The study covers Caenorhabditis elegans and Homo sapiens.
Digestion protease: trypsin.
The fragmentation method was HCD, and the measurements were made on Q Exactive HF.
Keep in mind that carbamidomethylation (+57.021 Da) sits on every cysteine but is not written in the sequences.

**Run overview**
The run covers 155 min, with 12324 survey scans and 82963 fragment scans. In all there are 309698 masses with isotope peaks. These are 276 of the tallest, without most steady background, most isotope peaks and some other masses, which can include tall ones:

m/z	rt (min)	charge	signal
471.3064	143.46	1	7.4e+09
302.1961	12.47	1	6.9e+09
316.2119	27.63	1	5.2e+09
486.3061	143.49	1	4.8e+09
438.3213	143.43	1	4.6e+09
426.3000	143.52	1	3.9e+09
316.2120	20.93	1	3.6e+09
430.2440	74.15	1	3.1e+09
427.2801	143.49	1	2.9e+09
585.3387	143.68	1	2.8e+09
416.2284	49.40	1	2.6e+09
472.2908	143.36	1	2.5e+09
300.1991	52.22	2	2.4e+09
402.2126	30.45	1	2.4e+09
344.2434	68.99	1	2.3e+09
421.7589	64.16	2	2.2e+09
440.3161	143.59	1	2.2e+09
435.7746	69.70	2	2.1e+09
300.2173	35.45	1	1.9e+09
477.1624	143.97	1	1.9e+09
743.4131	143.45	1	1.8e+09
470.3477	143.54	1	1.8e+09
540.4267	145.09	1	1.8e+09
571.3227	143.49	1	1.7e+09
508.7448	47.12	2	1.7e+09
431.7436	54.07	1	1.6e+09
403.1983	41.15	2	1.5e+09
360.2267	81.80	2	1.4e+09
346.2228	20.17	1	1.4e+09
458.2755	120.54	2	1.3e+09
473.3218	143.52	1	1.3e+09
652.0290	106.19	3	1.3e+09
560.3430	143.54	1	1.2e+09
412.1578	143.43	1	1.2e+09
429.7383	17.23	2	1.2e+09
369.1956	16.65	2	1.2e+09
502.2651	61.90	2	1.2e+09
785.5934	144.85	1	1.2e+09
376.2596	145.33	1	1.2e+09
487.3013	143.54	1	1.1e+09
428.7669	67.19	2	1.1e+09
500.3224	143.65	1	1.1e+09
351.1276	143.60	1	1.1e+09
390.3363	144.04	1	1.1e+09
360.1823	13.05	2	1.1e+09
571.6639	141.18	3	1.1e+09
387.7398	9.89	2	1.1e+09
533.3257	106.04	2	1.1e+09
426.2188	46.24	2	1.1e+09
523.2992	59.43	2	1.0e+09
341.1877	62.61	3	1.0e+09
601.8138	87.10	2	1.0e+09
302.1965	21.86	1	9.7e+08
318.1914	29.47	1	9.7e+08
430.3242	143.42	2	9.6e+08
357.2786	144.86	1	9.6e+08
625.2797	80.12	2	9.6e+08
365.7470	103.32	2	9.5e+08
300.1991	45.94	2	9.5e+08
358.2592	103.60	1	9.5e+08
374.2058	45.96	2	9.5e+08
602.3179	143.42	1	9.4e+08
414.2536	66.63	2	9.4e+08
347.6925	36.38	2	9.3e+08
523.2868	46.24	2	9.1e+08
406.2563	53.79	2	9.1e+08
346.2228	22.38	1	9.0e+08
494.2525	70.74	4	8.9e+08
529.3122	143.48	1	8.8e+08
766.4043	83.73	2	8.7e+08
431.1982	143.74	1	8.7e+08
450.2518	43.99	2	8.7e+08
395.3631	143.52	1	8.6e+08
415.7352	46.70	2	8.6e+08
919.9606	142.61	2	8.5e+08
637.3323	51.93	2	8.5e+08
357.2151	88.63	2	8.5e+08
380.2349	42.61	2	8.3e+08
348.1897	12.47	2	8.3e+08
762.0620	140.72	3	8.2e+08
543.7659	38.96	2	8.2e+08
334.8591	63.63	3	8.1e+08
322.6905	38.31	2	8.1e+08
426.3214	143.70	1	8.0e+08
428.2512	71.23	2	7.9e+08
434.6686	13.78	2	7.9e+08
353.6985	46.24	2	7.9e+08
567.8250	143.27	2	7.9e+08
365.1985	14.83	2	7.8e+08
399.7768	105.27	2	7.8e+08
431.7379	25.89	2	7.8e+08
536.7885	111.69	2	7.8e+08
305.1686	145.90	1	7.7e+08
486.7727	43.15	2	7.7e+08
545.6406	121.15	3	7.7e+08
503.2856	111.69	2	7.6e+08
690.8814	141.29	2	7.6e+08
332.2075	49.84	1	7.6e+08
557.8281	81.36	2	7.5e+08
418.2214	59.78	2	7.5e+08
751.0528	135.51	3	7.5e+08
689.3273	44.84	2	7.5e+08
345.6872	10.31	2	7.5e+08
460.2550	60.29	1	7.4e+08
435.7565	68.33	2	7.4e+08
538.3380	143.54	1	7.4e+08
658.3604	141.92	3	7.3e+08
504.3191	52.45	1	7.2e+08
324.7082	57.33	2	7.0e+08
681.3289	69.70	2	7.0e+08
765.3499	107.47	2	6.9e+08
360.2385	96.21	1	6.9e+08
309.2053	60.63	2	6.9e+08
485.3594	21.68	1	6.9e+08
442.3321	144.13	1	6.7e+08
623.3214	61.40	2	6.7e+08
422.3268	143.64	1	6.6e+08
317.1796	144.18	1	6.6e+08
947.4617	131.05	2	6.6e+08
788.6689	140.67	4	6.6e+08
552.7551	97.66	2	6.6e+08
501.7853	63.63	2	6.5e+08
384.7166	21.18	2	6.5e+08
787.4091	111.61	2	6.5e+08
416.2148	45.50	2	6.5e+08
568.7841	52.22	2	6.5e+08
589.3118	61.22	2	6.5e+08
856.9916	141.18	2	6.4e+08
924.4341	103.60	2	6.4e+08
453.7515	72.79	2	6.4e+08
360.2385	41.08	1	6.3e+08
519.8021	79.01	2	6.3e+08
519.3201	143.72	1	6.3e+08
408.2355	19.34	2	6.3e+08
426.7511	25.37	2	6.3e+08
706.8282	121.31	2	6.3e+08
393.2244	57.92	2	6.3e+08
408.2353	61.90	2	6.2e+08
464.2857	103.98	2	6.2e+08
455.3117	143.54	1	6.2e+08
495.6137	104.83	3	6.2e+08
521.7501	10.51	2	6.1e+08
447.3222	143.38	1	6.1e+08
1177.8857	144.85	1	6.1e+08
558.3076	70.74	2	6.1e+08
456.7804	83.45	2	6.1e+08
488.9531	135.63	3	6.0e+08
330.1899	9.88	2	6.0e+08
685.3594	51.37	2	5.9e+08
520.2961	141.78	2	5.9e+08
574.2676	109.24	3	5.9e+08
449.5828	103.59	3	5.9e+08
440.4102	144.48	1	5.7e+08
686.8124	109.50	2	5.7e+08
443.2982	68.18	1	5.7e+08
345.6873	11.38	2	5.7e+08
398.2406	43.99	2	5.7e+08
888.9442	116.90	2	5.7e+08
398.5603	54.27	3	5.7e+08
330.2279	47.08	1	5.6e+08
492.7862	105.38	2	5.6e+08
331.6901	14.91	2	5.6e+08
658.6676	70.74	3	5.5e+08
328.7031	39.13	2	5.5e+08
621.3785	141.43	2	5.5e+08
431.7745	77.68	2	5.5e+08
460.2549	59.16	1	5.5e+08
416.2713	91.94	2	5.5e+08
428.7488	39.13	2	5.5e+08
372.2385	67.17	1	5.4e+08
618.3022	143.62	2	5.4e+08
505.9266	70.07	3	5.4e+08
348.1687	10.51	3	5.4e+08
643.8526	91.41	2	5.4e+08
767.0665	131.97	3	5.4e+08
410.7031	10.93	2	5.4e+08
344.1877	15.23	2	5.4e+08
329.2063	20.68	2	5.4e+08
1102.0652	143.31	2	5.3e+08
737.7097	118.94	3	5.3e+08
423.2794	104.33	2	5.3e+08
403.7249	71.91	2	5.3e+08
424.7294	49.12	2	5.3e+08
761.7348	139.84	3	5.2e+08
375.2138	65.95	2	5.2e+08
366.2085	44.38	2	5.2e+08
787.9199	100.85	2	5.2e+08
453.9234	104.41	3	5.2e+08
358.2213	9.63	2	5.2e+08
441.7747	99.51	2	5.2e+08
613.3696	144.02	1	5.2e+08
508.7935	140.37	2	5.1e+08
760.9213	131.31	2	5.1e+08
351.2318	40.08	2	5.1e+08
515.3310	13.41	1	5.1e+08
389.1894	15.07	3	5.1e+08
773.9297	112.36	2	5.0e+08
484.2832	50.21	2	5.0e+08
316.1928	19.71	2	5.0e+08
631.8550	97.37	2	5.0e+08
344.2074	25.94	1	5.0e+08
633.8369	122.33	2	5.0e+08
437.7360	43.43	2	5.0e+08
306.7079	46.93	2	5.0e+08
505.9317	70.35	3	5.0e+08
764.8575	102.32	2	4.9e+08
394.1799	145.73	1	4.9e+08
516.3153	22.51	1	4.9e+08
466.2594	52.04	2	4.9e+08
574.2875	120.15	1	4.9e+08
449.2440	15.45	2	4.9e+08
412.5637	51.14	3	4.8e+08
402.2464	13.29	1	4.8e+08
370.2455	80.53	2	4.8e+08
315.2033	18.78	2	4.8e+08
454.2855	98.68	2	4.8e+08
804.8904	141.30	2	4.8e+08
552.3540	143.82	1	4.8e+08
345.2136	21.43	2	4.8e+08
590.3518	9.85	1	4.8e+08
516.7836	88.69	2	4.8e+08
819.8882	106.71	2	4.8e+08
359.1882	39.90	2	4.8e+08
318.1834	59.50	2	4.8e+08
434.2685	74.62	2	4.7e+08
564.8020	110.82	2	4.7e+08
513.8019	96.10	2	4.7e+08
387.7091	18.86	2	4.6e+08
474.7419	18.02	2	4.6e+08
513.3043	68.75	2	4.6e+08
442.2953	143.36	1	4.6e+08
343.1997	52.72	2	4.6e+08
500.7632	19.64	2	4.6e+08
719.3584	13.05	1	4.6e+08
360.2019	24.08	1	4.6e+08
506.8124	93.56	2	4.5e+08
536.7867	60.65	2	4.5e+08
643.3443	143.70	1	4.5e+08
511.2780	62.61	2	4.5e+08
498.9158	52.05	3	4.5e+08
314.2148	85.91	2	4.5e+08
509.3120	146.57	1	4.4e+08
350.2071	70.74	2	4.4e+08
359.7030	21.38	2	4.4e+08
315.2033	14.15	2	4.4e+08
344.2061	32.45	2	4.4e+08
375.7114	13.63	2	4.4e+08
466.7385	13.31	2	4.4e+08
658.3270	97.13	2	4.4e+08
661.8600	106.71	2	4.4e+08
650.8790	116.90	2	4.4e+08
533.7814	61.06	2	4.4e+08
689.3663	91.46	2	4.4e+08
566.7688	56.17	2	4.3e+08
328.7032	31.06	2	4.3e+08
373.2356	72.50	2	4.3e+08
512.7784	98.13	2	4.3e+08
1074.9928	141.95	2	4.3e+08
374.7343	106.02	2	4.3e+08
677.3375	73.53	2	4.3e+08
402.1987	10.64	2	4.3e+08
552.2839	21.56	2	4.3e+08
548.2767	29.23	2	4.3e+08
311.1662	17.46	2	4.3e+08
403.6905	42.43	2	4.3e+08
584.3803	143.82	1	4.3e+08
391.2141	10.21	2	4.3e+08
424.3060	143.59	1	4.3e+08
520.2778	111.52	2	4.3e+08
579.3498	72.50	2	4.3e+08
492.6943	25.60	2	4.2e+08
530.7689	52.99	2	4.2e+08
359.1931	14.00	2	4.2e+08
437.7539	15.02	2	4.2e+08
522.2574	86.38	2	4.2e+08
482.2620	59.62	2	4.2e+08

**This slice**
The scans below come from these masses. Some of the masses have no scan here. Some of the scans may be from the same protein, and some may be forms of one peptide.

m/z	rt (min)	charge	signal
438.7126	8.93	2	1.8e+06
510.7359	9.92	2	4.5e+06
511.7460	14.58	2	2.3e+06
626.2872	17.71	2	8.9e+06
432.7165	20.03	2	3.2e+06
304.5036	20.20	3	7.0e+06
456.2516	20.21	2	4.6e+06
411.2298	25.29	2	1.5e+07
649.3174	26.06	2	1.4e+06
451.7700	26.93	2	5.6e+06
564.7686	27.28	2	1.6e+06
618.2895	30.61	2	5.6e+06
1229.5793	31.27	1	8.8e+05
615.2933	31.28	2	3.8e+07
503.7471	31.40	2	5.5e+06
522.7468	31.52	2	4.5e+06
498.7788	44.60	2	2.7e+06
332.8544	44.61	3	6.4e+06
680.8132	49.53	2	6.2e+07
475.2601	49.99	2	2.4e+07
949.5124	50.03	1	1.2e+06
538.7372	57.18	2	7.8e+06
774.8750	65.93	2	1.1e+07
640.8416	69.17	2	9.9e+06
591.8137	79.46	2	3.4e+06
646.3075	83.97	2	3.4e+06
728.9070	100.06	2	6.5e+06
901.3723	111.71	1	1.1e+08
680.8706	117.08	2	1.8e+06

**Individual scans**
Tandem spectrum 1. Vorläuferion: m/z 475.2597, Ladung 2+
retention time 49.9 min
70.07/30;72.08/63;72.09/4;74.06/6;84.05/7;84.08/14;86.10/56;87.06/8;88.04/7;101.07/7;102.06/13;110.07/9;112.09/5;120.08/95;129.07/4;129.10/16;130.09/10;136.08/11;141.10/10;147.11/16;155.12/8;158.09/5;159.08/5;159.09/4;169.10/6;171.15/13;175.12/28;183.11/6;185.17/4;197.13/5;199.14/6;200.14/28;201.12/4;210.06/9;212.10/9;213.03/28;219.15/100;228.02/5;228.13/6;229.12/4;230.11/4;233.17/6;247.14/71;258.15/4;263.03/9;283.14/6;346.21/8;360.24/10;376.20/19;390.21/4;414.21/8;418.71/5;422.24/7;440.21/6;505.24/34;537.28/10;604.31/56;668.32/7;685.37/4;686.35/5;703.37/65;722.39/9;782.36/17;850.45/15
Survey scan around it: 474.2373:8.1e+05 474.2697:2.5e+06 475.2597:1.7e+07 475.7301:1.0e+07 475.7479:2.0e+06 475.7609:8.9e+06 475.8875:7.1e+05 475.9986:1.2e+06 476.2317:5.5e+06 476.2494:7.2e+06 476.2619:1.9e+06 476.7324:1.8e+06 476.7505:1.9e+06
Possible sequences: {"VFVVESNR": 0.99}
Ion assignments: 72.08 is V immonium, 84.05 is E-H2O immonium, 87.06 is N immonium, 102.06 is E immonium, 112.09 is R-NH3 immonium, 120.08 is F immonium, 158.09 is y1-NH3, 171.15 is internal VV-CO, 175.12 is y1, 199.14 is internal VV, 201.12 is internal VE-CO, 219.15 is a2, 229.12 is internal VE, 247.14 is b2, 346.21 is b3, 376.20 is y3, 505.24 is y4, 604.31 is y5, 685.37 is y6-H2O, 686.35 is y6-NH3, 703.37 is y6, 850.45 is y7
Probable co-eluting peptide: APNMFNTR, 2+, precursor 475.73. Ions: 169.10 is b2, 283.14 is b3, 537.28 is y4, 668.32 is y5, 782.36 is y6

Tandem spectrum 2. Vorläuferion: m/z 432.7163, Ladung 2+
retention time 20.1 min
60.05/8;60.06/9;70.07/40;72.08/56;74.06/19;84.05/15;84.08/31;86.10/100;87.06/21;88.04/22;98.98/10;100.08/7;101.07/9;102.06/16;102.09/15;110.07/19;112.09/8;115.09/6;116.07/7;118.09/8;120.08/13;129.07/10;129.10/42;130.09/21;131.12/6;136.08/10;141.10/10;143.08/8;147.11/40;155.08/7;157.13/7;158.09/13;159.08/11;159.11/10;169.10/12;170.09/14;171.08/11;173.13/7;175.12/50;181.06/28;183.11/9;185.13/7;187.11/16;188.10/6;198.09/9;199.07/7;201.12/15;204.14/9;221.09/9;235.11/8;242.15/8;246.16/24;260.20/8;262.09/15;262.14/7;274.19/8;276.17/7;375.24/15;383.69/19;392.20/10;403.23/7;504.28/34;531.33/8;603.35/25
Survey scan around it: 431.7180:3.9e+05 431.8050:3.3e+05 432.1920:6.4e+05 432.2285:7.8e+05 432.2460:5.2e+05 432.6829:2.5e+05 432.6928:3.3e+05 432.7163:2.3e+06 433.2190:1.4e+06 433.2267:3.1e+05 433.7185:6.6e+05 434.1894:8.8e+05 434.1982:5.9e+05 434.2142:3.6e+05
Possible sequences: {"NM(+15.99)VEVTR": 0.99}
Ion assignments: 72.08 is V immonium, 74.06 is T immonium, 84.05 is E-H2O immonium, 87.06 is a1, 102.06 is E immonium, 112.09 is R-NH3 immonium, 158.09 is y1-NH3, 175.12 is y1, 198.09 is b2-CH4SO, 262.09 is b2, 276.17 is y2, 375.24 is y3, 504.28 is y4, 603.35 is y5

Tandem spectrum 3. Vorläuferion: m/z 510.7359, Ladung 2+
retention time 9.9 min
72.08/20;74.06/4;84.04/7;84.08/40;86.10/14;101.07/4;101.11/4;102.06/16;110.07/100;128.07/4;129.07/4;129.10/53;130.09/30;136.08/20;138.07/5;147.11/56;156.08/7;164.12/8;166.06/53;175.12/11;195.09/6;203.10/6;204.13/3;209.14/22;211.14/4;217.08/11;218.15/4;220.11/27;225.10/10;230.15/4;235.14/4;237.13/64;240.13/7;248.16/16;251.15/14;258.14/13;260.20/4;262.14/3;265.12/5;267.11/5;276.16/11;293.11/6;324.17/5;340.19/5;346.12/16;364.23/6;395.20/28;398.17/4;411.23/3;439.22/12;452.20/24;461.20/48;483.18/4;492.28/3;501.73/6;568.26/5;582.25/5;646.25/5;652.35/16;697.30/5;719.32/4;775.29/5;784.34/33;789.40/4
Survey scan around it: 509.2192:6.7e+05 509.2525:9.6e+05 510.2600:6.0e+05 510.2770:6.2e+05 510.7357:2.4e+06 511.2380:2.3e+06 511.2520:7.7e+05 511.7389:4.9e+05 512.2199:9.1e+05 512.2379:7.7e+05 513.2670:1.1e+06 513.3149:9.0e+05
Possible sequences: {"VHSEEYEK": 0.99}
Ion assignments: 72.08 is V immonium, 84.04 is E-H2O immonium, 84.08 is K-NH3 immonium, 101.11 is K immonium, 102.06 is E immonium, 110.07 is H immonium, 129.10 is y1-H2O, 130.09 is y1-NH3, 136.08 is Y immonium, 147.11 is y1, 209.14 is a2, 217.08 is internal SE, 225.10 is internal HS, 237.13 is b2, 258.14 is y2-H2O, 265.12 is internal EY-CO, 276.16 is y2, 293.11 is internal EY, 324.17 is b3, 346.12 is internal SEE, 439.22 is y3, 452.20 is y7-H2O++, 461.20 is y7++, 501.73 is prec-H2O++, 568.26 is y4, 582.25 is b5, 697.30 is y5, 784.34 is y6

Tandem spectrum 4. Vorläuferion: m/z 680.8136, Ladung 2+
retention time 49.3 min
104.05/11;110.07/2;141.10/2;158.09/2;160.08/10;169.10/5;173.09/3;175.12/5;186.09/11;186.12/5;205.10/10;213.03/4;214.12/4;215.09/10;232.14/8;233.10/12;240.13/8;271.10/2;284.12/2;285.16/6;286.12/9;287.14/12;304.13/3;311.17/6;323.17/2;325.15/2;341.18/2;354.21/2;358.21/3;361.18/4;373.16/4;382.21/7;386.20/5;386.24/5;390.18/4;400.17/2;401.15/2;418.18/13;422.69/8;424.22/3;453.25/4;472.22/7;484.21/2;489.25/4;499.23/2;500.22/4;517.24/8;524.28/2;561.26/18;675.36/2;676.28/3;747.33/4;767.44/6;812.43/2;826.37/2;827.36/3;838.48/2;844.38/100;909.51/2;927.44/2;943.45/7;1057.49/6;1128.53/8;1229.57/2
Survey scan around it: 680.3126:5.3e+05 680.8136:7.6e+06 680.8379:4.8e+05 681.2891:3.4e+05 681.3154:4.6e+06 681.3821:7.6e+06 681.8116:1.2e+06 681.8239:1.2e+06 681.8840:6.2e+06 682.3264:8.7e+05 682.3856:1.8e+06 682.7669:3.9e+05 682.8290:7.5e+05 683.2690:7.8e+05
Possible sequences: {"MTANVPADAEEGR": 0.99}
Ion assignments: 104.05 is M immonium, 141.10 is internal PA-CO, 158.09 is y1-NH3, 169.10 is internal PA, 173.09 is internal TA, 175.12 is y1, 186.09 is internal AN, 186.12 is internal NV-CO, 205.10 is a2, 214.12 is internal NV, 215.09 is b2-H2O, 232.14 is y2, 233.10 is b2, 284.12 is internal PAD, 285.16 is internal ANV, 286.12 is b3-H2O, 287.14 is internal TAN, 304.13 is b3, 311.17 is internal NVP, 361.18 is y3, 382.21 is internal ANVP, 386.20 is internal TANV, 390.18 is a4, 400.17 is b4-H2O, 401.15 is b4-NH3, 418.18 is b4, 422.69 is y8++, 472.22 is y9++, 484.21 is internal PADAE, 489.25 is a5, 499.23 is b5-H2O, 500.22 is b5-NH3, 517.24 is b5, 561.26 is y5, 676.28 is y6, 747.33 is y7, 826.37 is y8-H2O, 827.36 is y8-NH3, 844.38 is y8, 943.45 is y9, 1057.49 is y10, 1128.53 is y11, 1229.57 is y12

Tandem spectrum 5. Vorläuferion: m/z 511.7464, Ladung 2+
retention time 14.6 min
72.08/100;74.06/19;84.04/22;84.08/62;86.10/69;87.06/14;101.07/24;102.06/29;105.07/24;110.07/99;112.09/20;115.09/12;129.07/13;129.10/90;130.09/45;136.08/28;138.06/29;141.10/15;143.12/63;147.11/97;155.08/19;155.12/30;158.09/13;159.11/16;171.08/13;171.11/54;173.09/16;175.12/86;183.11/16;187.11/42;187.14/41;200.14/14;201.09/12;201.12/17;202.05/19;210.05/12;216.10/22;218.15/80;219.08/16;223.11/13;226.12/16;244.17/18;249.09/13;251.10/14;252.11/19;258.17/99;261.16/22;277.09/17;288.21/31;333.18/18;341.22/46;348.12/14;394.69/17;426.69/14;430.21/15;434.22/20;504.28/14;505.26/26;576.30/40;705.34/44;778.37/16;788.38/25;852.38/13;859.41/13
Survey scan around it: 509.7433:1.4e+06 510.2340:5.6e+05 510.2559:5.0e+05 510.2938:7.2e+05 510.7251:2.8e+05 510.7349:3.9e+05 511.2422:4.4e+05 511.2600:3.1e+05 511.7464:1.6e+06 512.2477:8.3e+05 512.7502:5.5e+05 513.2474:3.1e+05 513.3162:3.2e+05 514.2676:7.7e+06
Possible sequences: {"VAM(+15.99)EAATDAK": 0.99}
Ion assignments: 72.08 is V immonium, 74.06 is T immonium, 84.04 is E-H2O immonium, 84.08 is K-NH3 immonium, 102.06 is E immonium, 129.10 is y1-H2O, 130.09 is y1-NH3, 143.12 is a2, 147.11 is y1, 171.11 is b2, 200.14 is y2-H2O, 201.12 is y2-NH3, 218.15 is y2, 333.18 is y3, 348.12 is internal AM(+15.99)E, 394.69 is y8-CH4SO++, 426.69 is y8++, 434.22 is y4, 505.26 is y5, 576.30 is y6, 705.34 is y7, 788.38 is y8-CH4SO, 852.38 is y8, 859.41 is y9-CH4SO

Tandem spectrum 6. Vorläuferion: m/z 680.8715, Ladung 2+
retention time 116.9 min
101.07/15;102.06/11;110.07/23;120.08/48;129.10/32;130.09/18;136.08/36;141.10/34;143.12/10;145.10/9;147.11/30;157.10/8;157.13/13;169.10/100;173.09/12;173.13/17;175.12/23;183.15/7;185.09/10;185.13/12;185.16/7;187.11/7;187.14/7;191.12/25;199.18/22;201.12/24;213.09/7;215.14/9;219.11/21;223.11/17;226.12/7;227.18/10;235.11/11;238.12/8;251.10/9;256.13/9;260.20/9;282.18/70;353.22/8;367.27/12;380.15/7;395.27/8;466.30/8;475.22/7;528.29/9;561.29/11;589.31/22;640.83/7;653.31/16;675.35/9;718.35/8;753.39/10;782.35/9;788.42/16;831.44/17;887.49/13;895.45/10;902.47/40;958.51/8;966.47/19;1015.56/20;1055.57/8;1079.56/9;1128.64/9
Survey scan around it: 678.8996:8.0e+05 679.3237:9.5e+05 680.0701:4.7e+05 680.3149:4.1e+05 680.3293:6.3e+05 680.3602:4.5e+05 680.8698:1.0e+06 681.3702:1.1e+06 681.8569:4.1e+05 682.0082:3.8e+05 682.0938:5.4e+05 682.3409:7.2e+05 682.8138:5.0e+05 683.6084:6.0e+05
Possible sequences: {"PALIALEPM(+15.99)YAR": 0.90, "PALIALEP(+15.99)MYAR": 0.10}
Ion assignments, taking the likeliest candidate: 102.06 is E immonium, 136.08 is Y immonium, 141.10 is a2, 169.10 is b2, 175.12 is y1, 282.18 is b3, 367.27 is a4, 395.27 is b4, 466.30 is b5, 475.22 is y8-NH3++, 589.31 is y5-CH4SO, 653.31 is y5, 718.35 is y6-CH4SO, 782.35 is y6, 831.44 is y7-CH4SO, 902.47 is y8-CH4SO, 966.47 is y8, 1015.56 is y9-CH4SO, 1079.56 is y9, 1128.64 is y10-CH4SO

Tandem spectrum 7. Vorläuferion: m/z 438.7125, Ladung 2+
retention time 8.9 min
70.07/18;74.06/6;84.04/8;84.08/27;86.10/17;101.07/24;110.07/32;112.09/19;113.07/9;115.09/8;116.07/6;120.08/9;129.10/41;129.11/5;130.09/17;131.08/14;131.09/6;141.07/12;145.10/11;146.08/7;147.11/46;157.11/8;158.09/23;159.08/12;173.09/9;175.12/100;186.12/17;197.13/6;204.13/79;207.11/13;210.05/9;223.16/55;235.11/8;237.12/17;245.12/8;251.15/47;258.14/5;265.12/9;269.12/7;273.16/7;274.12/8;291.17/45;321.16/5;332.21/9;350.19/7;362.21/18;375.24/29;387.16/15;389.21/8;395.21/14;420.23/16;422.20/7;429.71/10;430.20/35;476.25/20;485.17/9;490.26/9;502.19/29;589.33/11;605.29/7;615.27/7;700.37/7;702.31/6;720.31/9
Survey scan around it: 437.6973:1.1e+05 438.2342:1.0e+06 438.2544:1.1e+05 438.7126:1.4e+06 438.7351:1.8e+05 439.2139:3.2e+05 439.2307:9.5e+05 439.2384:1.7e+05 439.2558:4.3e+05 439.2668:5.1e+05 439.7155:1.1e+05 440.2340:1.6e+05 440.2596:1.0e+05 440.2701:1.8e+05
Possible sequences: {"RDDDLSR": 0.99}
Ion assignments: 86.10 is L/I immonium, 112.09 is R-NH3 immonium, 129.11 is a1, 157.11 is y1-H2O, 158.09 is y1-NH3, 175.12 is y1, 237.12 is y4-NH3++, 245.12 is y2-NH3, 375.24 is y3, 387.16 is b3, 429.71 is prec-H2O++, 430.20 is prec-NH3++, 485.17 is b4-NH3, 490.26 is y4, 502.19 is b4, 605.29 is y5, 615.27 is b5, 702.31 is b6, 720.31 is y6

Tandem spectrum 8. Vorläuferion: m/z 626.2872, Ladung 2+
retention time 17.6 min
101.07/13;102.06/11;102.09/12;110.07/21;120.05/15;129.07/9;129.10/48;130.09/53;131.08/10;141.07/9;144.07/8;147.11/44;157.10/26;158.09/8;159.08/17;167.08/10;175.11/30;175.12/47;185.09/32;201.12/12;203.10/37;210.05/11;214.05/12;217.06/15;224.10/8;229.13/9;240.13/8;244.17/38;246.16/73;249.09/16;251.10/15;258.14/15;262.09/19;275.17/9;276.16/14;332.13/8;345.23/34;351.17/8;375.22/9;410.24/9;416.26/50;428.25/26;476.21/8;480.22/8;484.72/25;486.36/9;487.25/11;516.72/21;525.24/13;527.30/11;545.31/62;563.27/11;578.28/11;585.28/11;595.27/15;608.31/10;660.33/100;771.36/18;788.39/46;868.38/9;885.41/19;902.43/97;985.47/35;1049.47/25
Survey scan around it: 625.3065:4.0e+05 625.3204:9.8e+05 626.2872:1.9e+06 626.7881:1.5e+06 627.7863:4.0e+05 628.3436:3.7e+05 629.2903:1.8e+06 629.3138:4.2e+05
Possible sequences: {"TTM(+15.99)NQDEAVAR": 0.99}
Ion assignments: 101.07 is Q immonium, 102.06 is E immonium, 158.09 is y1-NH3, 175.11 is a2, 175.12 is y1, 185.09 is b2-H2O, 203.10 is b2, 229.13 is y2-NH3, 246.16 is y2, 249.09 is internal TM(+15.99), 262.09 is internal M(+15.99)N, 332.13 is b3-H2O, 345.23 is y3, 416.26 is y4, 516.72 is y9-NH3++, 525.24 is y9++, 527.30 is y5-H2O, 545.31 is y5, 660.33 is y6, 771.36 is y7-NH3, 788.39 is y7, 885.41 is y8-NH3, 902.43 is y8, 985.47 is y9-CH4SO, 1049.47 is y9

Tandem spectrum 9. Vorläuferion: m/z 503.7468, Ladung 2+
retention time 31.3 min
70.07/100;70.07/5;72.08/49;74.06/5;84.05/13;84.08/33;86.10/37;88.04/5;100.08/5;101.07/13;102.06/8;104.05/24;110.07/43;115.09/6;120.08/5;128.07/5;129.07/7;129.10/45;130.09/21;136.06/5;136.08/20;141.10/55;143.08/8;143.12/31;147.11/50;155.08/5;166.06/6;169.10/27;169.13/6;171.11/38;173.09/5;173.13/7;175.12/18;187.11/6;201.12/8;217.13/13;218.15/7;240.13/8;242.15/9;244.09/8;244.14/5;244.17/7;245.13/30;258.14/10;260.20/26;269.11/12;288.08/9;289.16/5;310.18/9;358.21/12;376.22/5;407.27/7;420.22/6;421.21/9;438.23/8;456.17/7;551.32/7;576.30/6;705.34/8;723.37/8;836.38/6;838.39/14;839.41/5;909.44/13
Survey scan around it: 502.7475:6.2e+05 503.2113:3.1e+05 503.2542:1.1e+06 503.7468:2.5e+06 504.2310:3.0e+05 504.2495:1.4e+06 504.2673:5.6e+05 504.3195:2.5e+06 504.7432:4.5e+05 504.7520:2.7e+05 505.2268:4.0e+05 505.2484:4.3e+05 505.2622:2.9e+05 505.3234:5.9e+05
Relative to scan 5, this peptide measures about 16.00 Da lighter. Shared peaks include scan 5's b2, y1, y2, y6 and y7. Moved by the same mass: scan 5's y8 to 836.38.
Possible sequences: {"VAMEAATDAK": 0.98}
Ion assignments: 72.08 is V immonium, 74.06 is T immonium, 84.05 is E-H2O immonium, 84.08 is K-NH3 immonium, 88.04 is D immonium, 102.06 is E immonium, 104.05 is M immonium, 129.10 is y1-H2O, 130.09 is y1-NH3, 143.12 is a2, 147.11 is y1, 171.11 is b2, 201.12 is y2-NH3, 218.15 is y2, 576.30 is y6, 705.34 is y7, 836.38 is y8

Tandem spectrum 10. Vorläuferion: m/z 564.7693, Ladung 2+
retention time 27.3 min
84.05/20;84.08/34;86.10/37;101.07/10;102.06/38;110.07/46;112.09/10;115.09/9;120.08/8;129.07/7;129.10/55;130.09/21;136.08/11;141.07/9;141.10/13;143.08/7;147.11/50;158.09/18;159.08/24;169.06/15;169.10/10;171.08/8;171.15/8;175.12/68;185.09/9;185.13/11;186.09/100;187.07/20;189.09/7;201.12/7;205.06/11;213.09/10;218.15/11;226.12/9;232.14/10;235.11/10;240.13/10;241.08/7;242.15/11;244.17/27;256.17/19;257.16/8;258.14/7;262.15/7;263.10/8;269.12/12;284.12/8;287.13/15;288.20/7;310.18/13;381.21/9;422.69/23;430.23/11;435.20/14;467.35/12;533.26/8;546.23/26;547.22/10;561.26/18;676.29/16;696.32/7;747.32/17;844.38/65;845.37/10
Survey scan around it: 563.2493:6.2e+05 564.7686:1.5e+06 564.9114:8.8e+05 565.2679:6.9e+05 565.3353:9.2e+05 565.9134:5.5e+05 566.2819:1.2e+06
Compared with scan 4, the neutral mass is about 232.09 Da lighter. The peaks in common include scan 4's y1, y2, y5, y6, y7, y8 and y8++. Moved by the same mass: that scan's b4 to 186.09 (b2 here).
Possible sequences: {"ANVPADAEEGR": 0.99}
Ion assignments: 84.05 is E-H2O immonium, 102.06 is E immonium, 112.09 is R-NH3 immonium, 158.09 is a2, 169.06 is b2-NH3, 175.12 is y1, 186.09 is b2, 232.14 is y2, 257.16 is a3, 422.69 is y8++, 561.26 is y5, 676.29 is y6, 747.32 is y7, 844.38 is y8

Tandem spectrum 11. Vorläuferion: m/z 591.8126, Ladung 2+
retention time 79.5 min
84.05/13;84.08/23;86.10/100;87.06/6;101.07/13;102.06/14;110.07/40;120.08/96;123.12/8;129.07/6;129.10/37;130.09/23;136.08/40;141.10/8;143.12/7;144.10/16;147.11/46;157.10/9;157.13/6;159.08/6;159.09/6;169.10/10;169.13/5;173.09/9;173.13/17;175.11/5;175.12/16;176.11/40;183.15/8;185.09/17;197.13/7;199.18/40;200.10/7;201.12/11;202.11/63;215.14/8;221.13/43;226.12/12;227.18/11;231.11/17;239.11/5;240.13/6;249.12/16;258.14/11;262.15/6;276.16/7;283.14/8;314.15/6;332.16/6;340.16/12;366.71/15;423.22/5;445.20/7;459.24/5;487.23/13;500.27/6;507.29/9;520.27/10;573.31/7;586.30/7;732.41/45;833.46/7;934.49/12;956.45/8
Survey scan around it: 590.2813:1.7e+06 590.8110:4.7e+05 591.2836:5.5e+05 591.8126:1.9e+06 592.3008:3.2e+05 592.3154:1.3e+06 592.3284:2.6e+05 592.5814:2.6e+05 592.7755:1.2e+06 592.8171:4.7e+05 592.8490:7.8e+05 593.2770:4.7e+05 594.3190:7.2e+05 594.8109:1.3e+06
Possible sequences: {"FTTTPQNFVK": 0.99}
Ion assignments: 84.05 is Q-NH3 immonium, 84.08 is K-NH3 immonium, 87.06 is N immonium, 101.07 is Q immonium, 120.08 is F immonium, 129.10 is y1-H2O, 130.09 is y1-NH3, 147.11 is y1, 221.13 is a2, 231.11 is b2-H2O, 249.12 is b2, 332.16 is b3-H2O, 340.16 is internal PQN, 366.71 is y6++, 459.24 is y8-NH3++, 487.23 is internal PQNF, 507.29 is y4, 586.30 is internal PQNFV, 732.41 is y6, 833.46 is y7, 934.49 is y8

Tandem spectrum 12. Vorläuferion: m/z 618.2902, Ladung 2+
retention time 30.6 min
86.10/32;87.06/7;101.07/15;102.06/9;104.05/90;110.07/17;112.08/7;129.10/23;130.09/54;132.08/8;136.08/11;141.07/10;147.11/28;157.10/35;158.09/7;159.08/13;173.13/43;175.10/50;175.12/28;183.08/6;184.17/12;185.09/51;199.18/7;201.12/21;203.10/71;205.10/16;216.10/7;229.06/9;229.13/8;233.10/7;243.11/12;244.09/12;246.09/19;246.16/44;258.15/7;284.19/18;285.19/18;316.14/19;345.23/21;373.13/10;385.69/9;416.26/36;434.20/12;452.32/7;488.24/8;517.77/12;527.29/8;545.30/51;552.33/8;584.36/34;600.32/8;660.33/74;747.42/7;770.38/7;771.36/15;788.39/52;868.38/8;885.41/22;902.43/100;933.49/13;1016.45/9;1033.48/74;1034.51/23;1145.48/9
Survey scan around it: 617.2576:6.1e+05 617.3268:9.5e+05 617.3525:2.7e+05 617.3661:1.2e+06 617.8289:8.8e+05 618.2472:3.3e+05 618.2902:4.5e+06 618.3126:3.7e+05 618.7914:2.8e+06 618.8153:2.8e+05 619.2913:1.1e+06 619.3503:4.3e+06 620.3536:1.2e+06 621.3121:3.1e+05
Against scan 8, the neutral mass is about 15.99 Da lighter. Shared peaks include scan 8's y1, y2, y3, y4, y5, y6, y7 and y8. Shifted by that mass: that scan's y9 to 1033.48.
Possible sequences: {"TTMNQDEAVAR": 0.99}
Ion assignments: 87.06 is N immonium, 101.07 is Q immonium, 102.06 is E immonium, 104.05 is M immonium, 158.09 is y1-NH3, 175.12 is y1, 185.09 is b2-H2O, 203.10 is b2, 205.10 is internal TM-CO, 216.10 is internal QD-CO, 229.13 is y2-NH3, 233.10 is internal TM, 243.11 is internal NQ, 244.09 is internal QD, 246.09 is internal MN, 246.16 is y2, 316.14 is b3-H2O, 345.23 is y3, 373.13 is internal QDE, 385.69 is y7-H2O++, 416.26 is y4, 527.29 is y5-H2O, 545.30 is y5, 660.33 is y6, 770.38 is y7-H2O, 771.36 is y7-NH3, 788.39 is y7, 885.41 is y8-NH3, 902.43 is y8, 1016.45 is y9-NH3, 1033.48 is y9

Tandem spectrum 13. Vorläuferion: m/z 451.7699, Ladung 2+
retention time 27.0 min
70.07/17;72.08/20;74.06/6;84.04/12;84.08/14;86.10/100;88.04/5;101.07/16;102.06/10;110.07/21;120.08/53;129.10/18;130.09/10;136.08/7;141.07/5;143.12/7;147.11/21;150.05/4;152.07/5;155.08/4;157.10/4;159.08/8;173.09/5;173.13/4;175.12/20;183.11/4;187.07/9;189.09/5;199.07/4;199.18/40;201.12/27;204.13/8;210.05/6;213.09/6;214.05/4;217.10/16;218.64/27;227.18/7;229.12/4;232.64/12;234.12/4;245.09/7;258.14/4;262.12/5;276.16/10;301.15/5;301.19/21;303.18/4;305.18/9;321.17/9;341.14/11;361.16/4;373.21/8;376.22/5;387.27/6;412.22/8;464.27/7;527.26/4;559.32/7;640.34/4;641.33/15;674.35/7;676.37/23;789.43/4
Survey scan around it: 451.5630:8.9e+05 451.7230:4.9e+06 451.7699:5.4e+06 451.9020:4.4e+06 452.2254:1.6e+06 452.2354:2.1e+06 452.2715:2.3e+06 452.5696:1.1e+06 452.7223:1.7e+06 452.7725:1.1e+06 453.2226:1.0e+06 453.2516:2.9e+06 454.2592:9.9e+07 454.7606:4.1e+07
Possible sequences: {"IITAQATGK": 0.99}
Ion assignments: 74.06 is T immonium, 84.04 is Q-NH3 immonium, 84.08 is K-NH3 immonium, 86.10 is L/I immonium, 101.07 is Q immonium, 129.10 is y1-H2O, 130.09 is y1-NH3, 147.11 is y1, 199.18 is a2, 204.13 is y2, 227.18 is b2, 301.15 is internal TAQ, 305.18 is y3, 376.22 is y4, 676.37 is y7

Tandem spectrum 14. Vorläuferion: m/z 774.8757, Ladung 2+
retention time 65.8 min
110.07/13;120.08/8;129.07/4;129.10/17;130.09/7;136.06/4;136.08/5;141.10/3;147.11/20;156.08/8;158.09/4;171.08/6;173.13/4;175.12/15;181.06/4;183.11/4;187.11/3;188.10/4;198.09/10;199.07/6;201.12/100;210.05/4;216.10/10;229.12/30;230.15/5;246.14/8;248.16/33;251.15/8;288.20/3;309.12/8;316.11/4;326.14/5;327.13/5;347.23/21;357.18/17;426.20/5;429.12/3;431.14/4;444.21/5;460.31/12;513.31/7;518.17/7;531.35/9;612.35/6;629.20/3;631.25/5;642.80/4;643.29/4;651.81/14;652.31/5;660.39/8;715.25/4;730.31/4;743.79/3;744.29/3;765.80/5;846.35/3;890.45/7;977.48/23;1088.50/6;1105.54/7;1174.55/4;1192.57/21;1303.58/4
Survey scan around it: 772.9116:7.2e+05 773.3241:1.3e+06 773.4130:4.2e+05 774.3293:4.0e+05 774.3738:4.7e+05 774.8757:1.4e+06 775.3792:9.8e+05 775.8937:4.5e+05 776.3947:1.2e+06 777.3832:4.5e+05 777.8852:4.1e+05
Possible sequences: {"DIQSQSDDEALVTK": 0.99}
Ion assignments: 129.10 is y1-H2O, 130.09 is y1-NH3, 147.11 is y1, 188.10 is internal QS-CO, 198.09 is internal QS-H2O, 201.12 is a2, 216.10 is internal QS, 229.12 is b2, 230.15 is y2-H2O, 248.16 is y2, 316.11 is internal DEA, 347.23 is y3, 357.18 is b3, 426.20 is b4-H2O, 431.14 is internal DDEA, 444.21 is b4, 460.31 is y4, 531.35 is y5, 651.81 is y12-H2O++, 652.31 is y12-NH3++, 660.39 is y6, 890.45 is y8, 977.48 is y9, 1105.54 is y10, 1174.55 is y11-H2O, 1192.57 is y11

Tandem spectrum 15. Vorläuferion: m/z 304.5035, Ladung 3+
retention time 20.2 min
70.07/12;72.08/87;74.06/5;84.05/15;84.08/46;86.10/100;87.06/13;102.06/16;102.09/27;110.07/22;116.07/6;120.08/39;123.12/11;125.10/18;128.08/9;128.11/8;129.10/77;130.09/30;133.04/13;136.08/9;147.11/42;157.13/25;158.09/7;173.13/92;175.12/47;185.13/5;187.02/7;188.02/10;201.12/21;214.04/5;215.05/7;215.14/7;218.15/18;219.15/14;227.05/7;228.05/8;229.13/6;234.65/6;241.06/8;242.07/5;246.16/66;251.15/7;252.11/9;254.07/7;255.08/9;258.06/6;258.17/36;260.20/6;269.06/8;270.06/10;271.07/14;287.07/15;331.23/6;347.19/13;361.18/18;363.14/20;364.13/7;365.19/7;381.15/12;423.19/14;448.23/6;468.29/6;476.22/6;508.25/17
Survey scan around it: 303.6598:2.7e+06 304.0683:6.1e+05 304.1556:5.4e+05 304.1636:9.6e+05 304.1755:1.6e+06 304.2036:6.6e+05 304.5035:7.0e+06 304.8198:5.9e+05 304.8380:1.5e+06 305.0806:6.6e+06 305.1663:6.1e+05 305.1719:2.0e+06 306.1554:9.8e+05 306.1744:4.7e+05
Possible sequences: {"SLENHIAK": 0.98}
Ion assignments: 74.06 is y1++, 84.05 is E-H2O immonium, 84.08 is K-NH3 immonium, 86.10 is L/I immonium, 87.06 is N immonium, 102.06 is E immonium, 110.07 is H immonium, 129.10 is y1-H2O, 130.09 is y1-NH3, 147.11 is y1, 173.13 is a2, 201.12 is b2, 218.15 is y2, 234.65 is y4++, 331.23 is y3, 347.19 is y6-H2O++, 363.14 is internal ENH-H2O, 365.19 is internal NHI, 381.15 is internal ENH, 468.29 is y4

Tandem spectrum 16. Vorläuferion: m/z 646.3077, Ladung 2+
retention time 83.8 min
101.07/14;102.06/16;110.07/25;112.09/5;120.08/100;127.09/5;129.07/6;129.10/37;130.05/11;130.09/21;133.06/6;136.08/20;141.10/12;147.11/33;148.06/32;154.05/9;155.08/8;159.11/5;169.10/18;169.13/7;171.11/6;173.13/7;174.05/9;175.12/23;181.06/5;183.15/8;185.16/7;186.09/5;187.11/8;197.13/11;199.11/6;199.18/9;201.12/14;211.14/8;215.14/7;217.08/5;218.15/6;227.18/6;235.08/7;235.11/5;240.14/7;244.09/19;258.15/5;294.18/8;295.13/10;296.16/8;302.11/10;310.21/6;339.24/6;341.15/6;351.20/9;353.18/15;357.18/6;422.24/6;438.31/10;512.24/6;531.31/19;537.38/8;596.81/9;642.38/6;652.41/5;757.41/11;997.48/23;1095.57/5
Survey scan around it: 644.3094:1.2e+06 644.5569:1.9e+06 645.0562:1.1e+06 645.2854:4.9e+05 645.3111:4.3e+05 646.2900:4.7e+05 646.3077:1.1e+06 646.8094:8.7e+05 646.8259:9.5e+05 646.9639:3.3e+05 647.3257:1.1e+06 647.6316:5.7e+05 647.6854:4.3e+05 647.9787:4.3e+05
Possible sequences: {"KPIVVDDDDFE": 0.99}
Ion assignments: 102.06 is E immonium, 120.08 is F immonium, 130.05 is y1-H2O, 148.06 is y1, 295.13 is y2, 310.21 is internal PIV, 339.24 is b3, 438.31 is b4, 537.38 is b5, 652.41 is b6, 997.48 is b9

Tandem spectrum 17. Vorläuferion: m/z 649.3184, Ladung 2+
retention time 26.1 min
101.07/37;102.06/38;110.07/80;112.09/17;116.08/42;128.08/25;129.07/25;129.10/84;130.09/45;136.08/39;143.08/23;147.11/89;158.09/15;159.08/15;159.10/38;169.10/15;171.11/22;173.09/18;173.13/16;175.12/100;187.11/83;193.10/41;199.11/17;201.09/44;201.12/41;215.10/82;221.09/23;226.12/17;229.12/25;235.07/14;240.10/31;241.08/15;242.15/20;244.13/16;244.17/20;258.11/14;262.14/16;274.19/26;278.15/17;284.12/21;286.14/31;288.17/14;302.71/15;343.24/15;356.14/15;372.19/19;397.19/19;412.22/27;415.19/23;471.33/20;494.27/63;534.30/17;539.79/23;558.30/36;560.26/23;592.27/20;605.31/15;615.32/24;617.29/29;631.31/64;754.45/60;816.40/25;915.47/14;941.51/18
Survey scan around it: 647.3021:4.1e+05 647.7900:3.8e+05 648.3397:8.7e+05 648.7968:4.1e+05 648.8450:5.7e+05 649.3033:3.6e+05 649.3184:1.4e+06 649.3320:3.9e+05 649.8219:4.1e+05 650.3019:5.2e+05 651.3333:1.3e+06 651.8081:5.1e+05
Possible sequences: {"SMHELISHGGTK picked at isotope +1": 0.35, "TSGKFSGEELDK": 0.15}
Ion assignments, taking the likeliest candidate: 102.06 is E immonium, 110.07 is H immonium, 129.10 is y1-H2O, 130.09 is y1-NH3, 147.11 is y1, 356.14 is b3, 539.79 is y10++, 605.31 is y11++, 941.51 is y9

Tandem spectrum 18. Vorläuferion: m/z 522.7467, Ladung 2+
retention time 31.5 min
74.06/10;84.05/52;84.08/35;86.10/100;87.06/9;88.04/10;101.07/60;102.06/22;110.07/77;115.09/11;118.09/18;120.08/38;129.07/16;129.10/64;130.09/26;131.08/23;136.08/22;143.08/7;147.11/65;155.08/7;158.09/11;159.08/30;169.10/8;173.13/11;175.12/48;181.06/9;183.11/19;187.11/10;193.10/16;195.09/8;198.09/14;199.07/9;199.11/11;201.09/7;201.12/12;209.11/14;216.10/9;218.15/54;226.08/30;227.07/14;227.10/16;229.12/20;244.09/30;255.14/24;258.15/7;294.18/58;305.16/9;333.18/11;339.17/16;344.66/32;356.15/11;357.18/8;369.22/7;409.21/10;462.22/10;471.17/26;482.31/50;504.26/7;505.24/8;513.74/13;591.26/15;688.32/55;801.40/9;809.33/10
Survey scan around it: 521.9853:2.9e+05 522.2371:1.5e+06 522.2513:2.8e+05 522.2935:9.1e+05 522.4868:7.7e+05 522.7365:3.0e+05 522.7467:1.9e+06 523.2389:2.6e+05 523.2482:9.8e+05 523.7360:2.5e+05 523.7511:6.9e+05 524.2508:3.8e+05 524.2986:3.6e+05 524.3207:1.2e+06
Possible sequences: {"QDLPEEDAK": 0.99}
Ion assignments: 84.05 is E-H2O immonium, 84.08 is K-NH3 immonium, 86.10 is L/I immonium, 88.04 is D immonium, 101.07 is a1, 102.06 is E immonium, 129.10 is y1-H2O, 130.09 is y1-NH3, 147.11 is y1, 201.12 is y2-NH3, 216.10 is a2, 218.15 is y2, 226.08 is b2-H2O, 227.07 is b2-NH3, 244.09 is b2, 333.18 is y3, 339.17 is b3-H2O, 344.66 is y6++, 356.15 is internal PEE, 357.18 is b3, 462.22 is y4, 471.17 is internal PEED, 513.74 is prec-H2O++, 591.26 is y5, 688.32 is y6, 801.40 is y7, 809.33 is b7-H2O

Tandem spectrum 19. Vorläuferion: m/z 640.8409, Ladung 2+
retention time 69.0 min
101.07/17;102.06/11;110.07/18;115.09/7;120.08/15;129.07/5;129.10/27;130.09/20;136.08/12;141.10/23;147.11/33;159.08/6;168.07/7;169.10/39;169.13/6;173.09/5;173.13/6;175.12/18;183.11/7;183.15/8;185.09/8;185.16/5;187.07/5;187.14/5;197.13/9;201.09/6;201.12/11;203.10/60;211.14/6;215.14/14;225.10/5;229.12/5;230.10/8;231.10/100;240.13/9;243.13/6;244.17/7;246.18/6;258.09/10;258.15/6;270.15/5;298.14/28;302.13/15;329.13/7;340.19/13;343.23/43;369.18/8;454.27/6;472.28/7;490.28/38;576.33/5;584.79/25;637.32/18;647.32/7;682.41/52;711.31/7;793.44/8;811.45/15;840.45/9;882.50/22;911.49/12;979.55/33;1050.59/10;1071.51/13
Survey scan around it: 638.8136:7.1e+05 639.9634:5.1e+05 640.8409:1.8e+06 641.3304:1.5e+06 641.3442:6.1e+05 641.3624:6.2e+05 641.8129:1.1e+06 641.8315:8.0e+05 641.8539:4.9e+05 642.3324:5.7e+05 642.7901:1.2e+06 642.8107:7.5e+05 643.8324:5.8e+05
Possible sequences: {"TEAPAEPLEPVK": 0.99}
Ion assignments: 102.06 is E immonium, 129.10 is y1-H2O, 130.09 is y1-NH3, 141.10 is internal AP-CO, 147.11 is y1, 169.10 is internal AP, 169.13 is internal PV-CO, 173.09 is internal EA-CO, 183.15 is internal PL-CO, 197.13 is internal PV, 201.09 is internal EA, 203.10 is a2, 211.14 is internal PL, 215.14 is internal LE-CO, 231.10 is b2, 240.13 is internal APA, 243.13 is internal LE, 246.18 is y2, 298.14 is internal EAP, 302.13 is b3, 340.19 is internal EPL, 343.23 is y3, 369.18 is internal EAPA, 454.27 is y4-H2O, 472.28 is y4, 490.28 is y9++, 637.32 is internal PAEPLE, 682.41 is y6, 793.44 is y7-H2O, 811.45 is y7, 882.50 is y8, 979.55 is y9, 1050.59 is y10

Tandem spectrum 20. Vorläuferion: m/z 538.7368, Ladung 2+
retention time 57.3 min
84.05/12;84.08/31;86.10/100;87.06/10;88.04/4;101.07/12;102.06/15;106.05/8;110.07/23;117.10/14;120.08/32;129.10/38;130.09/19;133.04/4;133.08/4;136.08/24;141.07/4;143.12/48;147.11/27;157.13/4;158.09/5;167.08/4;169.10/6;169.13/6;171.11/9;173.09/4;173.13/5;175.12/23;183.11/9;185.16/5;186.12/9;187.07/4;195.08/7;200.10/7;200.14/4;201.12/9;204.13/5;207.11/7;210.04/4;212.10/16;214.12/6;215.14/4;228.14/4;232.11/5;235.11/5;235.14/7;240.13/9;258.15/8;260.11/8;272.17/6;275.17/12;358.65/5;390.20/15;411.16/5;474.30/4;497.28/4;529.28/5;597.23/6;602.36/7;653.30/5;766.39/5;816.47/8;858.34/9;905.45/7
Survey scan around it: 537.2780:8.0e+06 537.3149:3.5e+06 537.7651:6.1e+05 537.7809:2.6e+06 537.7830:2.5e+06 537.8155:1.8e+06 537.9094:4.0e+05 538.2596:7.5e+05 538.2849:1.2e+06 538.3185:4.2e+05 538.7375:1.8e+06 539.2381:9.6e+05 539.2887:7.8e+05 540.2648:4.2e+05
Possible sequences: none found

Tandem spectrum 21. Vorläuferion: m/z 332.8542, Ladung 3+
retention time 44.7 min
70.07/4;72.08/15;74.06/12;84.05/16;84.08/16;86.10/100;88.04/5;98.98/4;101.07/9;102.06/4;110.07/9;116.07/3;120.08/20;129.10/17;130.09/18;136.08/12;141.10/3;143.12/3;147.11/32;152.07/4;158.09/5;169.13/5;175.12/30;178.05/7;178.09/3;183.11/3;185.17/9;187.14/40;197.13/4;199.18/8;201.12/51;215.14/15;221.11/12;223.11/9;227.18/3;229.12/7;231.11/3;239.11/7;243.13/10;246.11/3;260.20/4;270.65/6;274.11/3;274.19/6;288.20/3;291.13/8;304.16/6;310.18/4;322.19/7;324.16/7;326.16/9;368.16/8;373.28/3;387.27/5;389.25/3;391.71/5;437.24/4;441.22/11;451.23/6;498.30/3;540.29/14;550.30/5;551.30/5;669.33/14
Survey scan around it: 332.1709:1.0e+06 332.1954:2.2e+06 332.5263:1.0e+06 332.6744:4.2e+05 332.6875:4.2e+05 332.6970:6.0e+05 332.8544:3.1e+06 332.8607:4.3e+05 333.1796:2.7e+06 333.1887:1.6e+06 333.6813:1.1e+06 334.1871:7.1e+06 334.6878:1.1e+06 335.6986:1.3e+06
Possible sequences: {"TLLEVHER": 0.99}
Ion assignments: 72.08 is V immonium, 74.06 is a1, 84.05 is E-H2O immonium, 86.10 is L/I immonium, 102.06 is E immonium, 110.07 is H immonium, 158.09 is y1-NH3, 175.12 is y1, 187.14 is a2, 197.13 is b2-H2O, 199.18 is internal LL-CO, 201.12 is internal EV-CO, 215.14 is b2, 221.11 is y3++, 227.18 is internal LL, 229.12 is internal EV, 243.13 is internal LE, 270.65 is y4++, 304.16 is y2, 326.16 is y5-H2O++, 391.71 is y6++, 441.22 is y3, 540.29 is y4, 669.33 is y5

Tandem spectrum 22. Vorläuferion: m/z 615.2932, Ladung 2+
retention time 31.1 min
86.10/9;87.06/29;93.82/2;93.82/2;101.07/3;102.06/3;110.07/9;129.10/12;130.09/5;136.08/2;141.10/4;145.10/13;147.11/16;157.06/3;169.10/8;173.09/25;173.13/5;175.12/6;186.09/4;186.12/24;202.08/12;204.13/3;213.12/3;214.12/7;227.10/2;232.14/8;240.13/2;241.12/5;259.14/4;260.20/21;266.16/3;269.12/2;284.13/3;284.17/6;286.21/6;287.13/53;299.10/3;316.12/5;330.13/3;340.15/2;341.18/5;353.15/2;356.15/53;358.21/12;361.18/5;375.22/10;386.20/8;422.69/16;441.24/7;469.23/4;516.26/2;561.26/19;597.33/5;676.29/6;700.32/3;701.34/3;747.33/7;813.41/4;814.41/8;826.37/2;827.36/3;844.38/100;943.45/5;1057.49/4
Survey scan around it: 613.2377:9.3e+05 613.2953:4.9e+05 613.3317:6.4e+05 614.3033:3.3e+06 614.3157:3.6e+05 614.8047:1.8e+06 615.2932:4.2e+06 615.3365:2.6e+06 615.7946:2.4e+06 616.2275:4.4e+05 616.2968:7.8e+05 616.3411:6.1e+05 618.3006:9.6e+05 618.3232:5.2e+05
Against scan 10, the neutral mass is about 101.05 Da heavier. The peaks in common include scan 10's y1, y2, y5, y6, y7, y8 and y8++. Moved by the same mass: scan 10's b2 to 287.13 (b3 here).
Possible sequences: {"TANVPADAEEGR": 0.99}
Ion assignments: 87.06 is N immonium, 102.06 is E immonium, 141.10 is internal PA-CO, 145.10 is a2, 169.10 is internal PA, 173.09 is b2, 175.12 is y1, 186.09 is internal AN, 186.12 is internal NV-CO, 214.12 is internal NV, 232.14 is y2, 259.14 is a3, 269.12 is b3-H2O, 284.13 is internal PAD, 287.13 is b3, 330.13 is internal AEE, 358.21 is a4, 361.18 is y3, 386.20 is b4, 422.69 is y8++, 561.26 is y5, 676.29 is y6, 747.33 is y7, 826.37 is y8-H2O, 827.36 is y8-NH3, 844.38 is y8, 943.45 is y9, 1057.49 is y10

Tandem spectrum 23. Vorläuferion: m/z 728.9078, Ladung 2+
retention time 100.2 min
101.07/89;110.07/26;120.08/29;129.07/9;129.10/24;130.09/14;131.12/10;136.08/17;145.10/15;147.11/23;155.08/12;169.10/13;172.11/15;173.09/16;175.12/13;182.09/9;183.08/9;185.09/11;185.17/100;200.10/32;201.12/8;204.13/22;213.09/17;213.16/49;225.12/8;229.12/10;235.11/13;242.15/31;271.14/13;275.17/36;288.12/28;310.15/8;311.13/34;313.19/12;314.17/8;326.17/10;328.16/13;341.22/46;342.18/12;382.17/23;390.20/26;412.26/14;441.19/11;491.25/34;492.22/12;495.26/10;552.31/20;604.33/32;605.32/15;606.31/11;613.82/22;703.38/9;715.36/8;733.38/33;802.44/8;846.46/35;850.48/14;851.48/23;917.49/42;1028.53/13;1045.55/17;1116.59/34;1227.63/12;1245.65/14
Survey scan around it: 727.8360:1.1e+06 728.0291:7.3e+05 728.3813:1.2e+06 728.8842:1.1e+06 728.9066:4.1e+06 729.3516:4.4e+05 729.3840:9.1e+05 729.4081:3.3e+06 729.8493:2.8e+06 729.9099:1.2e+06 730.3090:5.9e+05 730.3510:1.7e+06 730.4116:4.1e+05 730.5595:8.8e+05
Possible sequences: {"VLQAQALELTDAGK": 0.99}
Ion assignments: 101.07 is Q immonium, 129.07 is internal AG, 129.10 is y1-H2O, 130.09 is y1-NH3, 147.11 is y1, 172.11 is internal QA-CO, 185.17 is a2, 200.10 is internal QA, 204.13 is y2, 213.16 is b2, 242.15 is internal LQ, 271.14 is internal AQA, 275.17 is y3, 288.12 is internal TDA, 313.19 is internal LQA, 314.17 is internal ALE, 328.16 is internal QAQ, 341.22 is b3, 390.20 is y4, 412.26 is b4, 491.25 is y5, 604.33 is y6, 613.82 is y12-H2O++, 715.36 is y7-H2O, 733.38 is y7, 846.46 is y8, 917.49 is y9, 1028.53 is y10-NH3, 1045.55 is y10, 1116.59 is y11, 1227.63 is y12-NH3

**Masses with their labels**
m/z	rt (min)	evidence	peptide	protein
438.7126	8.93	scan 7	RDDDLSR	cul-1
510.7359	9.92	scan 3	VHSEEYEK	mix-1
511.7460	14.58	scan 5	VAM(+15.99)EAATDAK	cul-1
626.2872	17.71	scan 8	TTM(+15.99)NQDEAVAR	hsp-110
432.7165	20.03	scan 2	NM(+15.99)VEVTR	mix-1
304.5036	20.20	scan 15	SLENHIAK	cul-1 (or a close relative)
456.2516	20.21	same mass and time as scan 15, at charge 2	SLENHIAK	cul-1 (or a close relative)
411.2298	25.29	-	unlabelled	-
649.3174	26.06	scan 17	SMHELISHGGTK picked at isotope +1 (only a guess)	mix-1, if the peptide is right
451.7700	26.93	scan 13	IITAQATGK	mix-1
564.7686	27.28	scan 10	ANVPADAEEGR	Plasma membrane proteolipid 3 (P91491)
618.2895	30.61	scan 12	TTMNQDEAVAR	hsp-110
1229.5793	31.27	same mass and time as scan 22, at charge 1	TANVPADAEEGR	Plasma membrane proteolipid 3 (P91491)
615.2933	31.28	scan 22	TANVPADAEEGR	Plasma membrane proteolipid 3 (P91491)
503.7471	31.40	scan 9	VAMEAATDAK	cul-1
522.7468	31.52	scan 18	QDLPEEDAK	hsp-110
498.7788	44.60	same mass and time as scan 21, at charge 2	TLLEVHER	cul-1
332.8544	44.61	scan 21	TLLEVHER	cul-1
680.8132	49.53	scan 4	MTANVPADAEEGR	Plasma membrane proteolipid 3 (P91491)
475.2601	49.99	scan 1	VFVVESNR	Plasma membrane proteolipid 3 (P91491)
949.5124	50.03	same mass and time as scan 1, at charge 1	VFVVESNR	Plasma membrane proteolipid 3 (P91491)
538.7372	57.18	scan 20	unlabelled	-
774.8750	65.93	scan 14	DIQSQSDDEALVTK	mix-1
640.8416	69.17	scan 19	TEAPAEPLEPVK	hsp-110
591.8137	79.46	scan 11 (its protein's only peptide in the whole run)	FTTTPQNFVK	T01D1.4 (rests on one peptide)
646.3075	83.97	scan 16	KPIVVDDDDFE	mix-1
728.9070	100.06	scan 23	VLQAQALELTDAGK	mix-1
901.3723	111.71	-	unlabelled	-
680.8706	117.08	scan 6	PALIALEPM(+15.99)YAR (site uncertain)	mix-1

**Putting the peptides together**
- Scans 1, 4, 10 and 22: 4 peptides of Plasma membrane proteolipid 3 (CELE_T23B3.2, P91491). These scans cover residues 6-26 of its 92 residues.
- Scans 2, 3, 6, 13, 14, 16 and 23: 7 peptides of Mitotic chromosome and X-chromosome-associated protein mix-1 (mix-1, Q09591). These scans cover residues 102-110, 217-223, 361-374, 688-699, 762-769, 1199-1212 and 1234-1244 of its 1244 residues. Scan 17 may belong here too.
- Scans 5, 7, 9, 15 and 21: 4 peptides of Cullin-1 (cul-1, Q17389). These scans cover residues 316-322, 340-347, 356-365 and 370-377 of its 780 residues. 1 of the peptides could also come from a close relative.
- Scans 8, 12, 18 and 19: 3 peptides of Heat shock protein 110 (hsp-110, Q05036). These scans cover residues 188-196, 367-377 and 521-532 of its 776 residues.